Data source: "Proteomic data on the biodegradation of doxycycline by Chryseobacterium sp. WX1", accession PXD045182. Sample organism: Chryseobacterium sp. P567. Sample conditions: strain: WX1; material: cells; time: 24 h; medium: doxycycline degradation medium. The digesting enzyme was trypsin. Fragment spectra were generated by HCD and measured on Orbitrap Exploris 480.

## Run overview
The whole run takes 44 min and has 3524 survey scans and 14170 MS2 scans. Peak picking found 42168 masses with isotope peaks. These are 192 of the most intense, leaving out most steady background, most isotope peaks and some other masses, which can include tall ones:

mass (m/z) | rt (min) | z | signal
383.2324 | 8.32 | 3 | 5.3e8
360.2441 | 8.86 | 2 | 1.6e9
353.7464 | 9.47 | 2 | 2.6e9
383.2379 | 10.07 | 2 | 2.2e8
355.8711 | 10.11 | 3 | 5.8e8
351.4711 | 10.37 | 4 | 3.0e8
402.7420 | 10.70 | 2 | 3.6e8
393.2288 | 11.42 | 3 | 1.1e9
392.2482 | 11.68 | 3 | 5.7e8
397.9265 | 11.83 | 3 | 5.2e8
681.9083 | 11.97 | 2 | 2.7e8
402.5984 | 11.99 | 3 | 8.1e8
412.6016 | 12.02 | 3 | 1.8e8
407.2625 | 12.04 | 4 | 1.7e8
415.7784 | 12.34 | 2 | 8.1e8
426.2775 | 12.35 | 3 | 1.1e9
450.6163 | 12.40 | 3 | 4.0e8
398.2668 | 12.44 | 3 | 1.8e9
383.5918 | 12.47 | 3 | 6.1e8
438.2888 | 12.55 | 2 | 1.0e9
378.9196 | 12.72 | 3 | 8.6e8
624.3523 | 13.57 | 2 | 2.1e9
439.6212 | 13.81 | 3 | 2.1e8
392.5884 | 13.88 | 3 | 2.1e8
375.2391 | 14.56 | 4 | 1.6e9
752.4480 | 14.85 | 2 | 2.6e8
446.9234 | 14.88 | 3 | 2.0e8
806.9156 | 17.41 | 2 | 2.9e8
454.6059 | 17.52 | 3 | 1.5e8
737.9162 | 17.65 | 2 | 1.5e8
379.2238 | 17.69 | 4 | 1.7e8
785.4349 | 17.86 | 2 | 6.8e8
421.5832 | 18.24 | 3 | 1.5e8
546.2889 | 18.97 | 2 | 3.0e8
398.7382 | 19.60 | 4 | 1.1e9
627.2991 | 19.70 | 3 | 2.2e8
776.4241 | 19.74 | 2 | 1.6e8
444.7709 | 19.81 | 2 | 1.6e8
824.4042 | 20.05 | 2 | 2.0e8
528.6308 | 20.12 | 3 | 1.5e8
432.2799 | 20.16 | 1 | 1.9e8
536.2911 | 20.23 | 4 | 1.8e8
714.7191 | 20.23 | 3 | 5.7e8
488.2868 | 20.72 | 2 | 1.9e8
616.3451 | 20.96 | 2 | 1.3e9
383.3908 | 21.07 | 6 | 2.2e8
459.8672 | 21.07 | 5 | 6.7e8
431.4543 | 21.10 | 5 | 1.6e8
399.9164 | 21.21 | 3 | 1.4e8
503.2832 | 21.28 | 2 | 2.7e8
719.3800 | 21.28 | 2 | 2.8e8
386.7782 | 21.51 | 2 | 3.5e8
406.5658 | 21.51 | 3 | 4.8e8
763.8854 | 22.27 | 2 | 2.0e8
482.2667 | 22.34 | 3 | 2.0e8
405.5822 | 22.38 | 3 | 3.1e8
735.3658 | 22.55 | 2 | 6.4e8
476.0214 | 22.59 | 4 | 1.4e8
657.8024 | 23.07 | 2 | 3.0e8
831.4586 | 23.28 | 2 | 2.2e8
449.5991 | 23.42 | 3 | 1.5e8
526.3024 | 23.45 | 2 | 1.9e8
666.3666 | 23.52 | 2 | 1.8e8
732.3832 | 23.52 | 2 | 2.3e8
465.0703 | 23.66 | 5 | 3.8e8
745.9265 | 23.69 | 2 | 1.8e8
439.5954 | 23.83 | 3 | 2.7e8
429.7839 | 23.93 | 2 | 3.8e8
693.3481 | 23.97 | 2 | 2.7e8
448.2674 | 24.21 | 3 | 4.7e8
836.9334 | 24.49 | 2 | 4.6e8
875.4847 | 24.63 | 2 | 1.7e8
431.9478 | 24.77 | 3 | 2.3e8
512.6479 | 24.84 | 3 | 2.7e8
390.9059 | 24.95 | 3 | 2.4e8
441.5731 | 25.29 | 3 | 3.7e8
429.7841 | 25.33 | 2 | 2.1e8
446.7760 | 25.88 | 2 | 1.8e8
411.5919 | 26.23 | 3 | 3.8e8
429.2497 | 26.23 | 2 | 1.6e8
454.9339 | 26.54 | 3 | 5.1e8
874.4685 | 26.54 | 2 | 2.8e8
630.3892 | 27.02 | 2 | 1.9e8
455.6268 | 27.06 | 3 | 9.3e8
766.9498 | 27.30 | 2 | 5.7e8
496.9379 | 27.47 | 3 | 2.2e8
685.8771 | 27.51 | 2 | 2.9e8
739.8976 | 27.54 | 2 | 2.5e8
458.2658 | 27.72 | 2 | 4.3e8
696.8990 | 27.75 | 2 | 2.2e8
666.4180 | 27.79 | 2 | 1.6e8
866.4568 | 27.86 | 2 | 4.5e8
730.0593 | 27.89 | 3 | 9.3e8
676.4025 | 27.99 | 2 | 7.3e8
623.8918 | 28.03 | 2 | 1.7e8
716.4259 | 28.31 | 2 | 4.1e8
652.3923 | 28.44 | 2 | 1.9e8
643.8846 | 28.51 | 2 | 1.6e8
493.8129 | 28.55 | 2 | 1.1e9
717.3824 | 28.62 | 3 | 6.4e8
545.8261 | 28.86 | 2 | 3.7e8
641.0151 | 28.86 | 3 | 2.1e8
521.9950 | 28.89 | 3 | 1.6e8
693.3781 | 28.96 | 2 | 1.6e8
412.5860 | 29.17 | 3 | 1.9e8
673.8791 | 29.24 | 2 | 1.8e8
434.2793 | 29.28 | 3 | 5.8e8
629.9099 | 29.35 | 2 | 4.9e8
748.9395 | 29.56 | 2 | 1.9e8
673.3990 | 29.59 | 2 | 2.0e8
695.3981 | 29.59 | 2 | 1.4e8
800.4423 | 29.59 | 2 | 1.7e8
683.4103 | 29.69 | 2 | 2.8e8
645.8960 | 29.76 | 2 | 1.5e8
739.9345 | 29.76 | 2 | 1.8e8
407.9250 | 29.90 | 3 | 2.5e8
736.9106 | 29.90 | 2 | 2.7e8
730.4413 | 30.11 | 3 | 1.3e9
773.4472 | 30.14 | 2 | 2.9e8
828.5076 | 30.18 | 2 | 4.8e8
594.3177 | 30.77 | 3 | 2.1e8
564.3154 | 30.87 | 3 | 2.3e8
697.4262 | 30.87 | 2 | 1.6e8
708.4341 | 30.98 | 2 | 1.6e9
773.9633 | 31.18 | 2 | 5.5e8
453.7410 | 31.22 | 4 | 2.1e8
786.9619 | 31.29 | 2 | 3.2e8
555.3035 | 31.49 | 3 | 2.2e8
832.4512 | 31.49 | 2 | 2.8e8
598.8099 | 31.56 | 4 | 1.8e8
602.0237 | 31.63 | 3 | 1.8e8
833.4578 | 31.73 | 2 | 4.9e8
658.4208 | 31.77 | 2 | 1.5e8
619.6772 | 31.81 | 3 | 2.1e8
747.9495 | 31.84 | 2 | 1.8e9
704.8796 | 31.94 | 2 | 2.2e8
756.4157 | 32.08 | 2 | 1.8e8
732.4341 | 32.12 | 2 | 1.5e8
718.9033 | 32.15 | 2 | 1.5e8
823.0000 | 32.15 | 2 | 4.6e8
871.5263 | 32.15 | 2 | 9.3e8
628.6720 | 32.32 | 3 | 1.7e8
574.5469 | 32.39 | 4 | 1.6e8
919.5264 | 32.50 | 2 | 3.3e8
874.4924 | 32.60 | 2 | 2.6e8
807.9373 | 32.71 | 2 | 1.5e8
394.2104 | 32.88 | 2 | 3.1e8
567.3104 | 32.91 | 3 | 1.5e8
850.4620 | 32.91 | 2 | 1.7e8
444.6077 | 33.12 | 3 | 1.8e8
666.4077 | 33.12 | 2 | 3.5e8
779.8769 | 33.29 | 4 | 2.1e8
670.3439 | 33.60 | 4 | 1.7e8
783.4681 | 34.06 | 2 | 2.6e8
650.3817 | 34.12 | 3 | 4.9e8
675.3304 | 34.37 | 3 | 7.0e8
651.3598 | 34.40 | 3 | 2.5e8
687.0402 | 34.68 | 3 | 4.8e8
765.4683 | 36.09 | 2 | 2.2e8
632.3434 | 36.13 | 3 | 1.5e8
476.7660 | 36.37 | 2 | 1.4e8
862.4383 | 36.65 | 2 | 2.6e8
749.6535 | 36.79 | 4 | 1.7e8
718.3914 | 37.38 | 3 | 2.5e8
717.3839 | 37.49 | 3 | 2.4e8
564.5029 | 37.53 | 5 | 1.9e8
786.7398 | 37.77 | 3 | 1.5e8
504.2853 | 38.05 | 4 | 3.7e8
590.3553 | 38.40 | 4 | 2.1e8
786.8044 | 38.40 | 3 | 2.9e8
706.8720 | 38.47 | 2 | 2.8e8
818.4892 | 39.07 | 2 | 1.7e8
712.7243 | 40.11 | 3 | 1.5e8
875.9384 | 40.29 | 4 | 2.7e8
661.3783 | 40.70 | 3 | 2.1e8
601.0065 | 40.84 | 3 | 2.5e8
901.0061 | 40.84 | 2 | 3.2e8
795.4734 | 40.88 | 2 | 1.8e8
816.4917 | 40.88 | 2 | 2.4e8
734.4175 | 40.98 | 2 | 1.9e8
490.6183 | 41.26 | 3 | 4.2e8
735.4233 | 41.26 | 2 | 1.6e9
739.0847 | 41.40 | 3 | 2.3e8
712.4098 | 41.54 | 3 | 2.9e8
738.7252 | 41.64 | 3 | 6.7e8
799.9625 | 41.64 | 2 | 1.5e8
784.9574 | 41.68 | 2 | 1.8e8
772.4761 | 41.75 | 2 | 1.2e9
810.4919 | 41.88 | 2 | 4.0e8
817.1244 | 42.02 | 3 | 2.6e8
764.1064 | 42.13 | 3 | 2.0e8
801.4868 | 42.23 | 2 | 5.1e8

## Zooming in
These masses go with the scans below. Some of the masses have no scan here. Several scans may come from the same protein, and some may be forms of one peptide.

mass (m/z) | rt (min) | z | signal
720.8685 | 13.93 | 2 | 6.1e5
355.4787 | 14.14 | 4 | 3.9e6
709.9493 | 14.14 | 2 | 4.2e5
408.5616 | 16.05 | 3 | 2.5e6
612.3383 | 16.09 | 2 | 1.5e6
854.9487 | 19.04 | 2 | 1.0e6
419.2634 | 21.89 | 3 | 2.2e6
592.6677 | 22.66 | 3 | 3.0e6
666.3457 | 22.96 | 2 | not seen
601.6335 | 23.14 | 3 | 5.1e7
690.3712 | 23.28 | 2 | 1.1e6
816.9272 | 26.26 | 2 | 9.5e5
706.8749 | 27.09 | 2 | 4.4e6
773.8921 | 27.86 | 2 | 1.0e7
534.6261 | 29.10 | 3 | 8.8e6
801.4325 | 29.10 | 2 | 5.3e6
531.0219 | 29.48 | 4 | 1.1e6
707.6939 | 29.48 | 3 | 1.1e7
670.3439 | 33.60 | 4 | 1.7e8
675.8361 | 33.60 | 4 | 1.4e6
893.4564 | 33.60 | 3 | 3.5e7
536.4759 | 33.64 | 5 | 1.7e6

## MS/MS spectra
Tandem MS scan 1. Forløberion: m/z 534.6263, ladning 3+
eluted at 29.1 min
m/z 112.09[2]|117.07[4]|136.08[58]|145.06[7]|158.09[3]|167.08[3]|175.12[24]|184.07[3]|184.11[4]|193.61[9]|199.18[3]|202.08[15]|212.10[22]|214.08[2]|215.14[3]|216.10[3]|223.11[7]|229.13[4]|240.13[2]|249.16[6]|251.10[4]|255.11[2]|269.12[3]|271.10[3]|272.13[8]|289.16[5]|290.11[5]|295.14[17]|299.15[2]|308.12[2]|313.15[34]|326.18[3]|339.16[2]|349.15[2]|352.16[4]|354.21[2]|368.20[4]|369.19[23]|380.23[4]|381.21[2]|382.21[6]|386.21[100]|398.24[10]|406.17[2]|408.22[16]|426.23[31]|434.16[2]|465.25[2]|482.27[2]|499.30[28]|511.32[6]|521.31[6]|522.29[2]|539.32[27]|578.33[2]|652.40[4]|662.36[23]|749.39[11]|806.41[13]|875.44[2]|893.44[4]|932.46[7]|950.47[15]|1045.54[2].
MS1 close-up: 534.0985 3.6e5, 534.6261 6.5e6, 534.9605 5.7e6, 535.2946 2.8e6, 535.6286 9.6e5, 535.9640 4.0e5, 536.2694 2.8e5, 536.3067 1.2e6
Suggested sequence: PNTIIIGSGSYIPNR [secure, 99%]
Source protein: Ketoacyl-ACP synthase III (EG352_22590, A0AAD1DXJ1, Chryseobacterium indologenes)
Explained peaks: 386.21 -> y3 | 136.08 -> imm(Y) | 313.15 -> b3 | 426.23 -> b4 | 499.30 -> y4 | 539.32 -> b5 | 175.12 -> y1 | 369.19 -> y3-17 | 662.36 -> y5 | 212.10 -> b2 | 295.14 -> b3-18 | 408.22 -> b4-18 | 950.47 -> y9 | 806.41 -> y7 | 749.39 -> y6 | 398.24 -> a4 | 193.61 -> y3^2 | 272.13 -> y2-17 | 932.46 -> y9-18 | 223.11 -> internal SY-28 | 145.06 -> internal GS | 521.31 -> b5-18 | 511.32 -> a5 | 289.16 -> y2 | 290.11 -> internal GSY-18 | 184.11 -> a2 | 893.44 -> y8 | 368.20 -> y3-18 | 652.40 -> b6 | 117.07 -> internal GS-28 | 251.10 -> internal SY | 215.14 -> internal TI | 158.09 -> y1-17 | 216.10 -> internal NT | 522.29 -> b5-17 | 482.27 -> y4-17 | 112.09 -> imm(R-17) | 875.44 -> y8-18 | 308.12 -> internal GSY | 1045.54 -> y10-18

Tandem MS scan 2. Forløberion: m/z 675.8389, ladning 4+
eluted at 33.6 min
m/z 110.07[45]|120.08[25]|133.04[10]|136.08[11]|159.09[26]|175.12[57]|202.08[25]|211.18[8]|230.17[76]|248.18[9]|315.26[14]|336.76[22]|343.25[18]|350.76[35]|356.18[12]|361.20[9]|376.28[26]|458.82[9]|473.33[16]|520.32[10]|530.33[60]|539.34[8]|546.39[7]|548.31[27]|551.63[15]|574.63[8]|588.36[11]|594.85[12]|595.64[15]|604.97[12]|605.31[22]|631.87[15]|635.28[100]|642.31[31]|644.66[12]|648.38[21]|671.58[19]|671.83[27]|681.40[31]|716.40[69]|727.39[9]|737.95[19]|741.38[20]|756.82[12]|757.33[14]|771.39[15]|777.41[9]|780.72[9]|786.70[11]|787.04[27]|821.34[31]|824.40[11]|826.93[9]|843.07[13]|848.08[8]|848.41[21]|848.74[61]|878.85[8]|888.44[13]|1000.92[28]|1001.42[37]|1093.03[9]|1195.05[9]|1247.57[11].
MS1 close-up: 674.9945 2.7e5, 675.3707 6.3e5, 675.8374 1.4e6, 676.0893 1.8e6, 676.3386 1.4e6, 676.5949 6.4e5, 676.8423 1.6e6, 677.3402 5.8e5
Suggested sequence: (+229.16)-IK(+229.16)PFDEGADAQC(+57.02)FVGSHWR, carrying a sodium ion in place of a proton (+21.982 Da) at an undetermined site [probable, 90%]
Source protein: Uncharacterized protein (EU348_16825, A0A411DQW5, Chryseobacterium indologenes)
Explained peaks: 230.17 -> whole tag | 530.33 -> b5^2 | 175.12 -> y1 | 110.07 -> imm(H) | 1001.42 -> y17^2+i | 350.76 -> b2^2 | 642.31 -> y5 | 821.34 -> y14^2 | 1000.92 -> y17^2 | 787.04 -> y18^3+i | 671.83 -> p-17^4+i | 159.09 -> imm(W) | 120.08 -> imm(F) | 741.38 -> y6 | 671.58 -> p-17^4 | 343.25 -> b1 | 757.33 -> y13^2+i | 315.26 -> a1 | 888.44 -> y7 | 756.82 -> y13^2 | 594.85 -> b6^2 | 1247.57 -> y10 | 786.70 -> y18^3 | 133.04 -> imm(C(cam)) | 727.39 -> b9^2 | 361.20 -> y2 | 780.72 -> b17^3 | 1093.03 -> b16-18^2 | 826.93 -> b11^2 | 878.85 -> y15^2

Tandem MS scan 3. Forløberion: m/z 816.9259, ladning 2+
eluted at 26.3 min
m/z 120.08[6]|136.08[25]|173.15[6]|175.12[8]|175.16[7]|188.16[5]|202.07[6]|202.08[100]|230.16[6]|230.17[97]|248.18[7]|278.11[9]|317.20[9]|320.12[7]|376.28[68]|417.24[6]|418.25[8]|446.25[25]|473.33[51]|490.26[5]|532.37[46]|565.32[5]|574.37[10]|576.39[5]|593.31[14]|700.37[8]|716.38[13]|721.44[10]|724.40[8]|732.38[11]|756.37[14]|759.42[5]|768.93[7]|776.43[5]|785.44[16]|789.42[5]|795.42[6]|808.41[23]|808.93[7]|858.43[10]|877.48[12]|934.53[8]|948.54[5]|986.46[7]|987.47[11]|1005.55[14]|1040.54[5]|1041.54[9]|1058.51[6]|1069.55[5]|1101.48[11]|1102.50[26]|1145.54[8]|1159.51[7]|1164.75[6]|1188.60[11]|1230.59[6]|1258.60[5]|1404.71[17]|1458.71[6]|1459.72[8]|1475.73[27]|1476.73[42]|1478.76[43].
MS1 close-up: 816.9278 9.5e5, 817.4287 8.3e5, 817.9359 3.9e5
Suggested sequence: (+229.16)-SEFYTEDGVK(+229.16) [secure, 99%]
Source protein: Ketoacyl-ACP synthase III (EG352_22590, A0AAD1DXJ1, Chryseobacterium indologenes)
Explained peaks: 230.17 -> whole tag | 376.28 -> y1 | 532.37 -> y3 | 446.25 -> b2 | 136.08 -> imm(Y) | 808.41 -> p-17^2 | 756.37 -> b4 | 593.31 -> b3 | 877.48 -> y6 | 1101.48 -> b7 | 317.20 -> b1 | 418.25 -> a2 | 986.46 -> b6 | 120.08 -> imm(F) | 565.32 -> a3 | 1040.54 -> y7 | 776.43 -> y5 | 759.42 -> y5-17

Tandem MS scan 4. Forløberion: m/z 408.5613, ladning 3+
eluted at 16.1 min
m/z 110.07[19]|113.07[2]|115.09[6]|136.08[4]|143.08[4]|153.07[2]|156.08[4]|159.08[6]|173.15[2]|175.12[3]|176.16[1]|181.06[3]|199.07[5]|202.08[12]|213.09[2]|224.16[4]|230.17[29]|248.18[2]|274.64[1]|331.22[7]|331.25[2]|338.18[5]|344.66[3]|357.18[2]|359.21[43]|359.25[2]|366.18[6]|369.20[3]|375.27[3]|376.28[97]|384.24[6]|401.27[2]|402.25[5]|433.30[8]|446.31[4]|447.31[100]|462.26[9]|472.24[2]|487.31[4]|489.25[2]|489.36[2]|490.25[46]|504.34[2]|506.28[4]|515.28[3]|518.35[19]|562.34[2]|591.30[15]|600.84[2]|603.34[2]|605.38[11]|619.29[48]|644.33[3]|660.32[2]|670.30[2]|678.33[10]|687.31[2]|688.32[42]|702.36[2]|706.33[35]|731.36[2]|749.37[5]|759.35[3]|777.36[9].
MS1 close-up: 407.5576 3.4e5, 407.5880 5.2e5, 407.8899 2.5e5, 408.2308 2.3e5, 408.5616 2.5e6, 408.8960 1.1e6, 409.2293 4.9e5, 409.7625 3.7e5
Suggested sequence: (+229.16)-EMESAAK(+229.16) [probable, 90%]
Source protein: a variant or close relative of UvrABC system protein B (uvrB, A0A1Z3W6K2, Chryseobacterium indologenes)
Explained peaks: 447.31 -> y2 | 376.28 -> y1 | 619.29 -> b3 | 490.25 -> b2 | 359.21 -> b1 | 688.32 -> b4-18 | 706.33 -> b4 | 230.17 -> whole tag | 518.35 -> y3 | 591.30 -> a3 | 605.38 -> y4 | 678.33 -> a4 | 462.26 -> a2 | 777.36 -> b5 | 331.22 -> a1 | 159.08 -> internal SA | 115.09 -> internal AA-28 | 749.37 -> a5 | 224.16 -> y2^2 | 143.08 -> internal AA | 759.35 -> b5-18 | 472.24 -> b2-18 | 359.25 -> y1-17

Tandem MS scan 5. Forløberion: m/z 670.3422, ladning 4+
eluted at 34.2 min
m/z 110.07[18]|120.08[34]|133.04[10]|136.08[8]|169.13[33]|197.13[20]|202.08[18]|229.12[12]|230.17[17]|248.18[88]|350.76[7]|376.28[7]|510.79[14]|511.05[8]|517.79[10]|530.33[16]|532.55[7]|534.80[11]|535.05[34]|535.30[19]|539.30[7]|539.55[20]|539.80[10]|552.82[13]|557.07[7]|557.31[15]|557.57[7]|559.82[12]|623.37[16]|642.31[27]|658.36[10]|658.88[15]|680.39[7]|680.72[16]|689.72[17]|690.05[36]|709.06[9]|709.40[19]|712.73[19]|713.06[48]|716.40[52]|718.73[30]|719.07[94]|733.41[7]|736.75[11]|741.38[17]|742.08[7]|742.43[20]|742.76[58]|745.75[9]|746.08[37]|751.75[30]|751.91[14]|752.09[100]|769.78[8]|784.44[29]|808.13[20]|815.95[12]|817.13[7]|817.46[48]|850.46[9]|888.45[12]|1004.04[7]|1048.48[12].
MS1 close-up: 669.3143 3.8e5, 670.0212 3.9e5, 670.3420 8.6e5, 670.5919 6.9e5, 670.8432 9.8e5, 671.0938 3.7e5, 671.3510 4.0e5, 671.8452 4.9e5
Relative to scan 2, the neutral mass is about 21.99 Da lighter. Shared peaks include that scan's b2^2, b5^2, y5, y6 and y7. Moved by the same mass, divided by the ion's charge: that scan's b9^2 to 716.40, b11^2 to 815.95.
Suggested sequence: (+229.16)-IK(+229.16)PFDEGADAQC(+57.02)FVGSHWR [secure, 99%]
Source protein: Uncharacterized protein (EU348_16825, A0A411DQW5, Chryseobacterium indologenes)
Explained peaks: 716.40 -> b9^2 | 120.08 -> imm(F) | 642.31 -> y5 | 110.07 -> imm(H) | 230.17 -> whole tag | 741.38 -> y6 | 623.37 -> b7^2 | 530.33 -> b5^2 | 658.88 -> b8^2 | 751.91 -> b10^2 | 888.45 -> y7 | 815.95 -> b11^2 | 1048.48 -> y8 | 133.04 -> imm(C(cam)) | 350.76 -> b2^2

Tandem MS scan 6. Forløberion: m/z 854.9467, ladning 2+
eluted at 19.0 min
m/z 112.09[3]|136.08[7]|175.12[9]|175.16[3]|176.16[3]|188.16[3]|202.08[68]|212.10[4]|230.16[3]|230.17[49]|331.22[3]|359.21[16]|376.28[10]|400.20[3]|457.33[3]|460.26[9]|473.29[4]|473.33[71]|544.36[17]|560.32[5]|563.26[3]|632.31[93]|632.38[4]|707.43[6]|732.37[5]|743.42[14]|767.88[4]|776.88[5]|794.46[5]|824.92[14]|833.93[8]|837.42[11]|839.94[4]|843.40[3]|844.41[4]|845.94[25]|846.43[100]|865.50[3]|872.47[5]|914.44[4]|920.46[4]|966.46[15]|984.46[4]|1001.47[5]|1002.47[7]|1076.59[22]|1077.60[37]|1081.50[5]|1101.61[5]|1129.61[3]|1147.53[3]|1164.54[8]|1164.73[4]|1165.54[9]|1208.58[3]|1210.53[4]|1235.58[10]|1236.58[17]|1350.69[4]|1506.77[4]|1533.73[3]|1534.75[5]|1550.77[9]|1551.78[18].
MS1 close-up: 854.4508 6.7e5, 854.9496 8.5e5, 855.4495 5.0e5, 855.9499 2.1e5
Suggested sequence: (+229.16)-ETGDPNASYAPK(+229.16) at M+1 [probable, 90%]
Source protein: Neutral metalloproteinase (EU348_06000, A0A411DK83, Chryseobacterium indologenes)
Explained peaks: 632.31 -> b4 | 473.33 -> y2 | 230.17 -> whole tag | 1077.60 -> y8+i | 845.94 -> p-17^2 | 1076.59 -> y8 | 544.36 -> y3 | 1236.58 -> b10+i | 359.21 -> b1 | 376.28 -> y1 | 1235.58 -> b10 | 1165.54 -> b9+i | 460.26 -> b2 | 1164.54 -> b9 | 136.08 -> imm(Y) | 1002.47 -> b8+i | 707.43 -> y4 | 794.46 -> y5 | 1001.47 -> b8 | 914.44 -> b7 | 865.50 -> y6 | 331.22 -> a1

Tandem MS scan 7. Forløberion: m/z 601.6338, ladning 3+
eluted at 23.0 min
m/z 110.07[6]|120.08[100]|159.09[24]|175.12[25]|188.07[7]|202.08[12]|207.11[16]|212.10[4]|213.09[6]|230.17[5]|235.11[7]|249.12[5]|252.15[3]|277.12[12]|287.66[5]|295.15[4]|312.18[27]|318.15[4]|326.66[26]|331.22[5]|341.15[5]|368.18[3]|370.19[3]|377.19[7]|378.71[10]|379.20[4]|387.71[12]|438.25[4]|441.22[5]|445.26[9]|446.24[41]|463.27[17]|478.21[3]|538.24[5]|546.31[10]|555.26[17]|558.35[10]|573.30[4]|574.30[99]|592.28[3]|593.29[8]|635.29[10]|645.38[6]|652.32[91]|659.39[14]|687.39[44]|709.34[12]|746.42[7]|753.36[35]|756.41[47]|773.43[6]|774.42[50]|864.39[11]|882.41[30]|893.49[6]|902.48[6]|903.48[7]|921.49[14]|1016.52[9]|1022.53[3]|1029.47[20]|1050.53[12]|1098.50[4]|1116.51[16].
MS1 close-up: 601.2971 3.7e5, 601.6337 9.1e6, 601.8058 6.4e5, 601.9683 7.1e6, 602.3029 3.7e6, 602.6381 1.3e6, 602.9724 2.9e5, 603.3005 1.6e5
Suggested sequence: unassigned

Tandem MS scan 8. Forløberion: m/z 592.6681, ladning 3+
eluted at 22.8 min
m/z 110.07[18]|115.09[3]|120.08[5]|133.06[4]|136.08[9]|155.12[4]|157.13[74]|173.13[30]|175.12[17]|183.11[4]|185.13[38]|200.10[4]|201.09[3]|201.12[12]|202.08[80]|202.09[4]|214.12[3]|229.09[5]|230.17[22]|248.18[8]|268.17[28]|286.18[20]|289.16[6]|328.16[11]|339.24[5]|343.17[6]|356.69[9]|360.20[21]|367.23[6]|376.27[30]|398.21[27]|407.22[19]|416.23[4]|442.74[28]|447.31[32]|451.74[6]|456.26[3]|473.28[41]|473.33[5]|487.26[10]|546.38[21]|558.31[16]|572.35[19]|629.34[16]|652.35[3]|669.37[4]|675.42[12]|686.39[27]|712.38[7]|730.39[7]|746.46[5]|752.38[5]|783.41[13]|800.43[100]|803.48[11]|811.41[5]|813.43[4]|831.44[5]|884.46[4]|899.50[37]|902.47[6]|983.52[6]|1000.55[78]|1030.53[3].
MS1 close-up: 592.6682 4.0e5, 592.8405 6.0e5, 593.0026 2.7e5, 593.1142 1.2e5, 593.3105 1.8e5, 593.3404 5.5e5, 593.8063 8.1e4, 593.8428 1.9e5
Suggested sequence: (+229.16)-DAAAATTAAGAEVAK(+229.16) [secure, 99%]
Source protein: Uncharacterized protein (EU348_12455, A0A411DNT3, Chryseobacterium indologenes)
Explained peaks: 473.28 -> y8^2 | 447.31 -> y2 | 376.27 -> y1 | 230.17 -> whole tag | 546.38 -> y3 | 629.34 -> b5 | 558.31 -> b4 | 675.42 -> y4 | 803.48 -> y6 | 487.26 -> b3 | 712.38 -> b6-18 | 730.39 -> b6 | 902.47 -> b8 | 746.46 -> y5 | 831.44 -> b7 | 200.10 -> internal AAG | 416.23 -> b2 | 813.43 -> b7-18 | 884.46 -> b8-18 | 214.12 -> internal AAA | 1030.53 -> b10

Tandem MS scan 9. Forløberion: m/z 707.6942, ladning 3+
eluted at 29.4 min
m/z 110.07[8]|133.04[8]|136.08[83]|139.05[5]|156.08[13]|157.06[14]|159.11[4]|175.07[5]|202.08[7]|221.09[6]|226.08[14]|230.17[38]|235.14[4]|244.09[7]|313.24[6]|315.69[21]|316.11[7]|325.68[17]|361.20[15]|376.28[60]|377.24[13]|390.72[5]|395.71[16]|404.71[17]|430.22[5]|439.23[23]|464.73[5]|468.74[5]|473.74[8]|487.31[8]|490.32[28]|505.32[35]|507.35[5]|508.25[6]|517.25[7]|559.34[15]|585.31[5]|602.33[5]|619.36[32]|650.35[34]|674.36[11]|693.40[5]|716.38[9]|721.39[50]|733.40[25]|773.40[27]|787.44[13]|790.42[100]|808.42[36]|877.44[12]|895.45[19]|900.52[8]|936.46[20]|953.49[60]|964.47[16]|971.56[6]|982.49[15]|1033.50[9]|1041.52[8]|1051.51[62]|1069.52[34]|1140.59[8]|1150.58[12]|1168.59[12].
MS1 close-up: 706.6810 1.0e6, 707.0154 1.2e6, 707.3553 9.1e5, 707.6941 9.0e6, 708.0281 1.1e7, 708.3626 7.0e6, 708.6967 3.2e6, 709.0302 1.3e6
Suggested sequence: (+229.16)-FIC(+57.02)ASSSSVYGNNEK(+229.16) [secure, 99%]
Source protein: NAD-dependent epimerase/dehydratase family protein (EU348_19700, A0A411DSD1, Chryseobacterium indologenes)
Explained peaks: 790.42 -> y5 | 136.08 -> imm(Y) | 1051.51 -> b8-18 | 953.49 -> y6 | 376.28 -> y1 | 721.39 -> b4 | 230.17 -> whole tag | 808.42 -> b5 | 505.32 -> y2 | 1069.52 -> b8 | 650.35 -> b3 | 619.36 -> y3 | 490.32 -> b2 | 773.40 -> y5-17 | 733.40 -> y4 | 936.46 -> y6-17 | 895.45 -> b6 | 964.47 -> b7-18 | 982.49 -> b7 | 157.06 -> internal SS-18 | 226.08 -> internal NE-18 | 377.24 -> b1 | 1168.59 -> b9 | 1150.58 -> b9-18 | 877.44 -> b6-18 | 716.38 -> y4-17 | 133.04 -> imm(C(cam)) | 487.31 -> y2-18 | 1140.59 -> a9 | 1041.52 -> a8 | 244.09 -> internal NE | 221.09 -> internal YG | 602.33 -> y3-17 | 468.74 -> y6-17^2 | 693.40 -> a4 | 175.07 -> internal SS

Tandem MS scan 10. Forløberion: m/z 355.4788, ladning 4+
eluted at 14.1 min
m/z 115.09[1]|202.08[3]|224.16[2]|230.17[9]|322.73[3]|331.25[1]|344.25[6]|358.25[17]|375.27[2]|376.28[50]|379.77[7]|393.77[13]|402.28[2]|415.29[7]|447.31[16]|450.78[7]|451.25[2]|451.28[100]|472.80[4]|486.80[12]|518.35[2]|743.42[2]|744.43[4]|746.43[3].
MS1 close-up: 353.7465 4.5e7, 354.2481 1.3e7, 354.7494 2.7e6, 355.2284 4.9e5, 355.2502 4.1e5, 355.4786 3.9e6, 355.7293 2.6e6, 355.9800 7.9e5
Suggested sequence: (+229.16)-K(+229.16)GAADAAK(+229.16) [secure, 99%]
Source protein: Uncharacterized protein (EU348_12455, A0A411DNT3, Chryseobacterium indologenes)
Explained peaks: 451.28 -> b5^2 | 376.28 -> y1 | 358.25 -> b3^2 | 447.31 -> y2 | 393.77 -> b4^2 | 486.80 -> b6^2 | 230.17 -> whole tag | 322.73 -> b2^2 | 518.35 -> y3 | 224.16 -> y2^2

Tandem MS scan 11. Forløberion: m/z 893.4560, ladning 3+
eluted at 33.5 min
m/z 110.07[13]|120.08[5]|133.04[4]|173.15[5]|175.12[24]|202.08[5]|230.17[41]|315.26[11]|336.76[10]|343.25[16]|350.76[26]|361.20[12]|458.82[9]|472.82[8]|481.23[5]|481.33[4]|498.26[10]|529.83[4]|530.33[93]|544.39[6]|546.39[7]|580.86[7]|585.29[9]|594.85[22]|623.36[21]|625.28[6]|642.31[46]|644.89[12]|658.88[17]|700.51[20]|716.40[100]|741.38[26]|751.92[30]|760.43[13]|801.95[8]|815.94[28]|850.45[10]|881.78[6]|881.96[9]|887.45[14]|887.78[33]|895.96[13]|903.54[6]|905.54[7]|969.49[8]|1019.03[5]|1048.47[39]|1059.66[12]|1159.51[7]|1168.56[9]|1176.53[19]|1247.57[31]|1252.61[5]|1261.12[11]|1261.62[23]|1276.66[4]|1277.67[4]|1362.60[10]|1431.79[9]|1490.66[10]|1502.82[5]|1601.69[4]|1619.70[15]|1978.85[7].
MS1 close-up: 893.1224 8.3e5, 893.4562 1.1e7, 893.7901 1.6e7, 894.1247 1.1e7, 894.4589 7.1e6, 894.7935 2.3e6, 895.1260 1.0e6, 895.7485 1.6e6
The same neutral mass as scan 5, at another charge. Shared peaks include that scan's b7^2, b8^2, b9^2, b10^2, b11^2, y5, y6 and y8.
Suggested sequence: (+229.16)-IK(+229.16)PFDEGADAQC(+57.02)FVGSHWR [secure, 99%]
Source protein: Uncharacterized protein (EU348_16825, A0A411DQW5, Chryseobacterium indologenes)
Explained peaks: 716.40 -> b9^2 | 530.33 -> b5^2 | 642.31 -> y5 | 230.17 -> whole tag | 1048.47 -> y8 | 887.78 -> p-17^3 | 1247.57 -> y10 | 751.92 -> b10^2 | 815.94 -> b11^2 | 350.76 -> b2^2 | 741.38 -> y6 | 175.12 -> y1 | 594.85 -> b6^2 | 623.36 -> b7^2 | 700.51 -> b2 | 1176.53 -> y9 | 658.88 -> b8^2 | 343.25 -> b1 | 1619.70 -> y14 | 887.45 -> p-18^3 | 895.96 -> b12^2 | 110.07 -> imm(H) | 361.20 -> y2 | 1059.66 -> b5 | 315.26 -> a1 | 1490.66 -> y13 | 1362.60 -> y11 | 498.26 -> y3 | 585.29 -> y4 | 1431.79 -> b9 | 1168.56 -> y18^2 | 969.49 -> b13^2 | 472.82 -> b4^2 | 1978.85 -> y17 | 1159.51 -> y9-17 | 625.28 -> y5-17 | 1019.03 -> b14^2 | 1502.82 -> b10 | 120.08 -> imm(F) | 481.23 -> y3-17 | 133.04 -> imm(C(cam)) | 1601.69 -> y14-18

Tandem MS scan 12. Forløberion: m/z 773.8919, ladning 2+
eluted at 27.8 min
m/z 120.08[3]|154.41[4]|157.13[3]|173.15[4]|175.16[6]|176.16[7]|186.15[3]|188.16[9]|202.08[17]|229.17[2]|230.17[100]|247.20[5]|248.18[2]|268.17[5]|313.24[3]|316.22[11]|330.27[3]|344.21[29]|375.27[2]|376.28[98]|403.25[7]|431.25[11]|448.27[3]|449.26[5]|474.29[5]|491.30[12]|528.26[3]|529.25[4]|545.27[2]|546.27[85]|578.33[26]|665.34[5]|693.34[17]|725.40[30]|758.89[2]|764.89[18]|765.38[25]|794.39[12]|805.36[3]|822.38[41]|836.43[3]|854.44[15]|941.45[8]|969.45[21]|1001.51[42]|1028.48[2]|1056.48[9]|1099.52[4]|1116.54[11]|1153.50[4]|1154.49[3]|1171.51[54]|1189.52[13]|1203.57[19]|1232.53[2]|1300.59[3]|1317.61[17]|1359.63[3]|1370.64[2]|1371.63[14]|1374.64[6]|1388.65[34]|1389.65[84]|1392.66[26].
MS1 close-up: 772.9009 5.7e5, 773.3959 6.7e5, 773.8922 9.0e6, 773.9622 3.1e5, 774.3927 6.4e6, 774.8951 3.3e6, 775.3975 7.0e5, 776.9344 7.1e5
Suggested sequence: (+229.16)-NSDFEFSDK(+229.16) [secure, 99%]
Source protein: NAD-dependent epimerase/dehydratase family protein (EU348_19700, A0A411DSD1, Chryseobacterium indologenes)
Explained peaks: 230.17 -> whole tag | 376.28 -> y1 | 546.27 -> b3 | 1171.51 -> b8 | 1001.51 -> y6 | 822.38 -> b5 | 725.40 -> y4 | 344.21 -> b1 | 578.33 -> y3 | 765.38 -> p-17^2 | 969.45 -> b6 | 1203.57 -> y8 | 764.89 -> p-18^2 | 693.34 -> b4 | 854.44 -> y5 | 491.30 -> y2 | 794.39 -> a5 | 1116.54 -> y7 | 316.22 -> a1 | 431.25 -> b2 | 1056.48 -> b7 | 941.45 -> a6 | 403.25 -> a2 | 665.34 -> a4 | 1153.50 -> b8-18 | 1099.52 -> y7-17 | 529.25 -> b3-17 | 120.08 -> imm(F) | 836.43 -> y5-18 | 1154.49 -> b8-17 | 805.36 -> b5-17 | 1028.48 -> a7

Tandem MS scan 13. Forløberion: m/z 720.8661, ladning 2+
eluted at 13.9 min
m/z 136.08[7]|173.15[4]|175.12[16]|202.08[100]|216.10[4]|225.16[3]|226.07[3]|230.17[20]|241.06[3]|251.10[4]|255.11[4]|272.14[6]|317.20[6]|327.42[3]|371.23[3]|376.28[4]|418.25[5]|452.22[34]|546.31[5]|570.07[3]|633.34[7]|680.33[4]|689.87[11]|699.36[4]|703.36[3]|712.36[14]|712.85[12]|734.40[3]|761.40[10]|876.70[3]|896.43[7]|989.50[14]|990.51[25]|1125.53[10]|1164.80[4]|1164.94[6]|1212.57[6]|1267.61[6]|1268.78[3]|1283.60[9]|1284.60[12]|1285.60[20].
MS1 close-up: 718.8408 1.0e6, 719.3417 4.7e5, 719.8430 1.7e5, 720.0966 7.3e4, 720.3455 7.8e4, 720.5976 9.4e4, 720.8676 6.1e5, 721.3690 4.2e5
Suggested sequence: (+229.16)-STQSQIDYNR [secure, 99%]
Source protein: methylated-DNA--[protein]-cysteine S-methyltransferase (EU348_04835, A0A411DU11, Chryseobacterium indologenes)
Explained peaks: 452.22 -> y3 | 230.17 -> whole tag | 175.12 -> y1 | 989.50 -> b7 | 761.40 -> b5 | 633.34 -> b4 | 136.08 -> imm(Y) | 317.20 -> b1 | 272.14 -> y2-17 | 546.31 -> b3 | 418.25 -> b2 | 680.33 -> y5

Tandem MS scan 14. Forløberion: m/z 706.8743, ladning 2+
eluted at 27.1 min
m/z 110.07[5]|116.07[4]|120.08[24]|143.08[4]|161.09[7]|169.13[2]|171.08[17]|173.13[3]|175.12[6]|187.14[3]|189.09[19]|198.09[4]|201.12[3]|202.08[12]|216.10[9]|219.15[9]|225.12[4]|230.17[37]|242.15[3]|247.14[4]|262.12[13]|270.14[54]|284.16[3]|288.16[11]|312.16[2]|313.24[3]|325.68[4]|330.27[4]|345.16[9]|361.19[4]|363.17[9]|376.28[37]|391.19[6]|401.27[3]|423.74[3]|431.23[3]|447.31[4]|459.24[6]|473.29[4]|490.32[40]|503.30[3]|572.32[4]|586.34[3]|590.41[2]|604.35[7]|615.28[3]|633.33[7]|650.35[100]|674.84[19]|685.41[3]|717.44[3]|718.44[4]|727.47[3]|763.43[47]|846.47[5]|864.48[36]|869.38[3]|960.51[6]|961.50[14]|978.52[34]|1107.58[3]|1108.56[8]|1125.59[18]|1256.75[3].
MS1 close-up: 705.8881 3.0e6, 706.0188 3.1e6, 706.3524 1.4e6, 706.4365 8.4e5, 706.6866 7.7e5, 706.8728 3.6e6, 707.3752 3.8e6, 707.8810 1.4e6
Suggested sequence: STVFNTLC(+57.02)NK(+229.16) [secure, 99%]
Source protein: Ferrous iron transport protein B (feoB, A0A411DSB6, Chryseobacterium indologenes)
Explained peaks: 650.35 -> y3 | 270.14 -> b3-18 | 763.43 -> y4 | 490.32 -> y2 | 230.17 -> whole tag | 376.28 -> y1 | 864.48 -> y5 | 978.52 -> y6 | 120.08 -> imm(F) | 189.09 -> b2 | 1125.59 -> y7 | 171.08 -> b2-18 | 961.50 -> y6-17 | 262.12 -> internal FN | 288.16 -> b3 | 219.15 -> internal VF-28 | 363.17 -> internal FNT | 216.10 -> internal NT | 345.16 -> internal FNT-18 | 1108.56 -> y7-17 | 633.33 -> y3-17 | 161.09 -> a2 | 960.51 -> y6-18 | 846.47 -> y5-18 | 247.14 -> internal VF | 473.29 -> y2-17 | 361.19 -> internal VFN | 198.09 -> internal NT-18 | 423.74 -> y5-18^2 | 201.12 -> internal TV | 173.13 -> internal TV-28 | 1107.58 -> y7-18

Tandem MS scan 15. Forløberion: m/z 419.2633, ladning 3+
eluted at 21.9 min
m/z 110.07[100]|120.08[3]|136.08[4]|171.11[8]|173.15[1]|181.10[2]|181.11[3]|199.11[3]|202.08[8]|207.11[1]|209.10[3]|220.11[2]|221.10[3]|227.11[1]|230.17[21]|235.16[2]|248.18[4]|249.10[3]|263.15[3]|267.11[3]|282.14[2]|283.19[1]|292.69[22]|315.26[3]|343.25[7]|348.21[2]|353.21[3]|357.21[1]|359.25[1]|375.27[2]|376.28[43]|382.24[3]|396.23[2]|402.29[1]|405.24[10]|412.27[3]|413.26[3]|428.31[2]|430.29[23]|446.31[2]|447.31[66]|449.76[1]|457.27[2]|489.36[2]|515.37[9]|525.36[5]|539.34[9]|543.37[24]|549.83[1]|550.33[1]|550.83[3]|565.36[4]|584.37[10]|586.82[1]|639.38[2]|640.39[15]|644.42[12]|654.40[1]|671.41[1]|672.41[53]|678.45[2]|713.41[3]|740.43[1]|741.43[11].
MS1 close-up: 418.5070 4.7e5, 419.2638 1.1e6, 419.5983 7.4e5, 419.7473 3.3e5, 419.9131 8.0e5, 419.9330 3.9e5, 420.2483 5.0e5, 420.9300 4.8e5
Suggested sequence: (+229.16)-ISLEHAK(+229.16) [probable, 90%]; or (+229.16)-ISIEHAK(+229.16) [outside chance, 10%]
I/L variants: identical fragment masses.
Source protein: methylated-DNA--[protein]-cysteine S-methyltransferase (EU348_04835, A0A411DU11, Chryseobacterium indologenes)
Explained peaks (first sequence): 110.07 -> imm(H) | 447.31 -> y2 | 672.41 -> b4 | 376.28 -> y1 | 543.37 -> b3 | 430.29 -> b2 | 292.69 -> y3^2 | 230.17 -> whole tag | 644.42 -> a4 | 584.37 -> y3 | 405.24 -> b5^2 | 515.37 -> a3 | 343.25 -> b1 | 525.36 -> b3-18 | 413.26 -> p-18^3 | 315.26 -> a1 | 209.10 -> internal HA | 249.10 -> internal EH-18 | 412.27 -> b2-18 | 713.41 -> y4 | 181.11 -> internal HA-28 | 267.11 -> internal EH | 396.23 -> b5-18^2 | 348.21 -> y4-18^2 | 457.27 -> y6^2 | 359.25 -> y1-17 | 402.29 -> a2 | 654.40 -> b4-18 | 357.21 -> y4^2

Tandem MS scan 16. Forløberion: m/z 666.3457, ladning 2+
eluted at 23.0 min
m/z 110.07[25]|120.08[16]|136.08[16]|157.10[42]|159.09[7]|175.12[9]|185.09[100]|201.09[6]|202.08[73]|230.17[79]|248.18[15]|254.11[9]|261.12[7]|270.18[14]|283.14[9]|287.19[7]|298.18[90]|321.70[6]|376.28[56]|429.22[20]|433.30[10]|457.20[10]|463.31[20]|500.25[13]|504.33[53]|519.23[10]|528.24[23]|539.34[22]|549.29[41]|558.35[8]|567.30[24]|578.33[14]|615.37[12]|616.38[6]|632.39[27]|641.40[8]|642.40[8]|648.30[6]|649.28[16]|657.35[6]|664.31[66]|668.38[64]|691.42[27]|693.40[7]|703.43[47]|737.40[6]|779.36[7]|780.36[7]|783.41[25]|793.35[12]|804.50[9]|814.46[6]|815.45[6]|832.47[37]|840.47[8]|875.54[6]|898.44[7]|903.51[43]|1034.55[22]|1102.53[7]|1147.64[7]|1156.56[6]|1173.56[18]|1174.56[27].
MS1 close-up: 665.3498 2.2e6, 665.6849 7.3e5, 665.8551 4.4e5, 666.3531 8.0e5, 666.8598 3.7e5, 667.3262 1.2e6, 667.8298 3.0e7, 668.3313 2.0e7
Suggested sequence: (+229.16)-GFDN(+0.98)EYK(+229.16) [secure, 99%]
Source protein: Ferrous iron transport protein B (feoB, A0A411DSB6, Chryseobacterium indologenes)
Explained peaks: 230.17 -> whole tag | 664.31 -> b4 | 668.38 -> y3 | 376.28 -> y1 | 549.29 -> b3 | 783.41 -> y4 | 539.34 -> y2 | 136.08 -> imm(Y) | 120.08 -> imm(F) | 793.35 -> b5 | 898.44 -> y5 | 287.19 -> b1

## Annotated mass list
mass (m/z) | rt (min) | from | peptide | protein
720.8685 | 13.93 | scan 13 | (+229.16)-STQSQIDYNR | methylated-DNA--[protein]-cysteine S-methyltransferase (A0A411DU11)
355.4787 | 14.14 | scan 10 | (+229.16)-K(+229.16)GAADAAK(+229.16) | Uncharacterized protein (A0A411DNT3)
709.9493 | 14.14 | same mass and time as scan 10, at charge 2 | (+229.16)-K(+229.16)GAADAAK(+229.16) | Uncharacterized protein (A0A411DNT3)
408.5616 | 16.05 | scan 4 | (+229.16)-EMESAAK(+229.16) | a variant or close relative of uvrB
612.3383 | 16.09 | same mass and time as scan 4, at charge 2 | (+229.16)-EMESAAK(+229.16) | a variant or close relative of uvrB
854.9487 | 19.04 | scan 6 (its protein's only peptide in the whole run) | (+229.16)-ETGDPNASYAPK(+229.16) at M+1 | Neutral metalloproteinase (A0A411DK83) (rests on one peptide)
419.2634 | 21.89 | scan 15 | (+229.16)-ISLEHAK(+229.16) | methylated-DNA--[protein]-cysteine S-methyltransferase (A0A411DU11)
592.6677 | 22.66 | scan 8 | (+229.16)-DAAAATTAAGAEVAK(+229.16) | Uncharacterized protein (A0A411DNT3)
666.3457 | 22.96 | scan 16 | (+229.16)-GFDN(+0.98)EYK(+229.16) | feoB
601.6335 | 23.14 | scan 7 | unassigned | -
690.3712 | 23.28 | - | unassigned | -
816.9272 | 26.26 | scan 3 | (+229.16)-SEFYTEDGVK(+229.16) | Ketoacyl-ACP synthase III (A0AAD1DXJ1)
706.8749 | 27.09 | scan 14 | STVFNTLC(+57.02)NK(+229.16) | feoB
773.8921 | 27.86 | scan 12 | (+229.16)-NSDFEFSDK(+229.16) | NAD-dependent epimerase/dehydratase family protein (A0A411DSD1)
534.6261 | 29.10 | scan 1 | PNTIIIGSGSYIPNR | Ketoacyl-ACP synthase III (A0AAD1DXJ1)
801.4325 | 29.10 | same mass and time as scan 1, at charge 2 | PNTIIIGSGSYIPNR | Ketoacyl-ACP synthase III (A0AAD1DXJ1)
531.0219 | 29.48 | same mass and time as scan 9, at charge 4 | (+229.16)-FIC(+57.02)ASSSSVYGNNEK(+229.16) | NAD-dependent epimerase/dehydratase family protein (A0A411DSD1)
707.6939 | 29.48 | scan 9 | (+229.16)-FIC(+57.02)ASSSSVYGNNEK(+229.16) | NAD-dependent epimerase/dehydratase family protein (A0A411DSD1)
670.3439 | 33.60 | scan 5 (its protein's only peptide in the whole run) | (+229.16)-IK(+229.16)PFDEGADAQC(+57.02)FVGSHWR | Uncharacterized protein (A0A411DQW5) (rests on one peptide)
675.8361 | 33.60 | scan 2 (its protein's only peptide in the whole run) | (+229.16)-IK(+229.16)PFDEGADAQC(+57.02)FVGSHWR with a sodium ion in place of a proton (+21.982 Da) (unlocalised) | Uncharacterized protein (A0A411DQW5) (rests on one peptide)
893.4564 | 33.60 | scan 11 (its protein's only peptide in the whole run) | (+229.16)-IK(+229.16)PFDEGADAQC(+57.02)FVGSHWR | Uncharacterized protein (A0A411DQW5) (rests on one peptide)
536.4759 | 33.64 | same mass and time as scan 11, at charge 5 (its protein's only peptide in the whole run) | (+229.16)-IK(+229.16)PFDEGADAQC(+57.02)FVGSHWR | Uncharacterized protein (A0A411DQW5) (rests on one peptide)

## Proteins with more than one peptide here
- Scans 1 and 3: 2 peptides of Ketoacyl-ACP synthase III (EG352_22590, A0AAD1DXJ1, Chryseobacterium indologenes). These scans cover residues 2-16 and 26-35 of its 357 residues.
- Scans 8 and 10: 2 peptides of Uncharacterized protein (EU348_12455, A0A411DNT3, Chryseobacterium indologenes). These scans cover residues 65-79 and 83-90 of its 109 residues.
- Scans 9 and 12: 2 peptides of NAD-dependent epimerase/dehydratase family protein (EU348_19700, A0A411DSD1, Chryseobacterium indologenes). These scans cover residues 53-61 and 144-158 of its 342 residues.
- Scans 13 and 15: 2 peptides of methylated-DNA--[protein]-cysteine S-methyltransferase (EU348_04835, A0A411DU11, Chryseobacterium indologenes). These scans cover residues 2-11 and 62-68 of its 280 residues.
- Scans 14 and 16: 2 peptides of Ferrous iron transport protein B (feoB, A0A411DSB6, Chryseobacterium indologenes). These scans cover residues 20-29 and 195-201 of its 677 residues.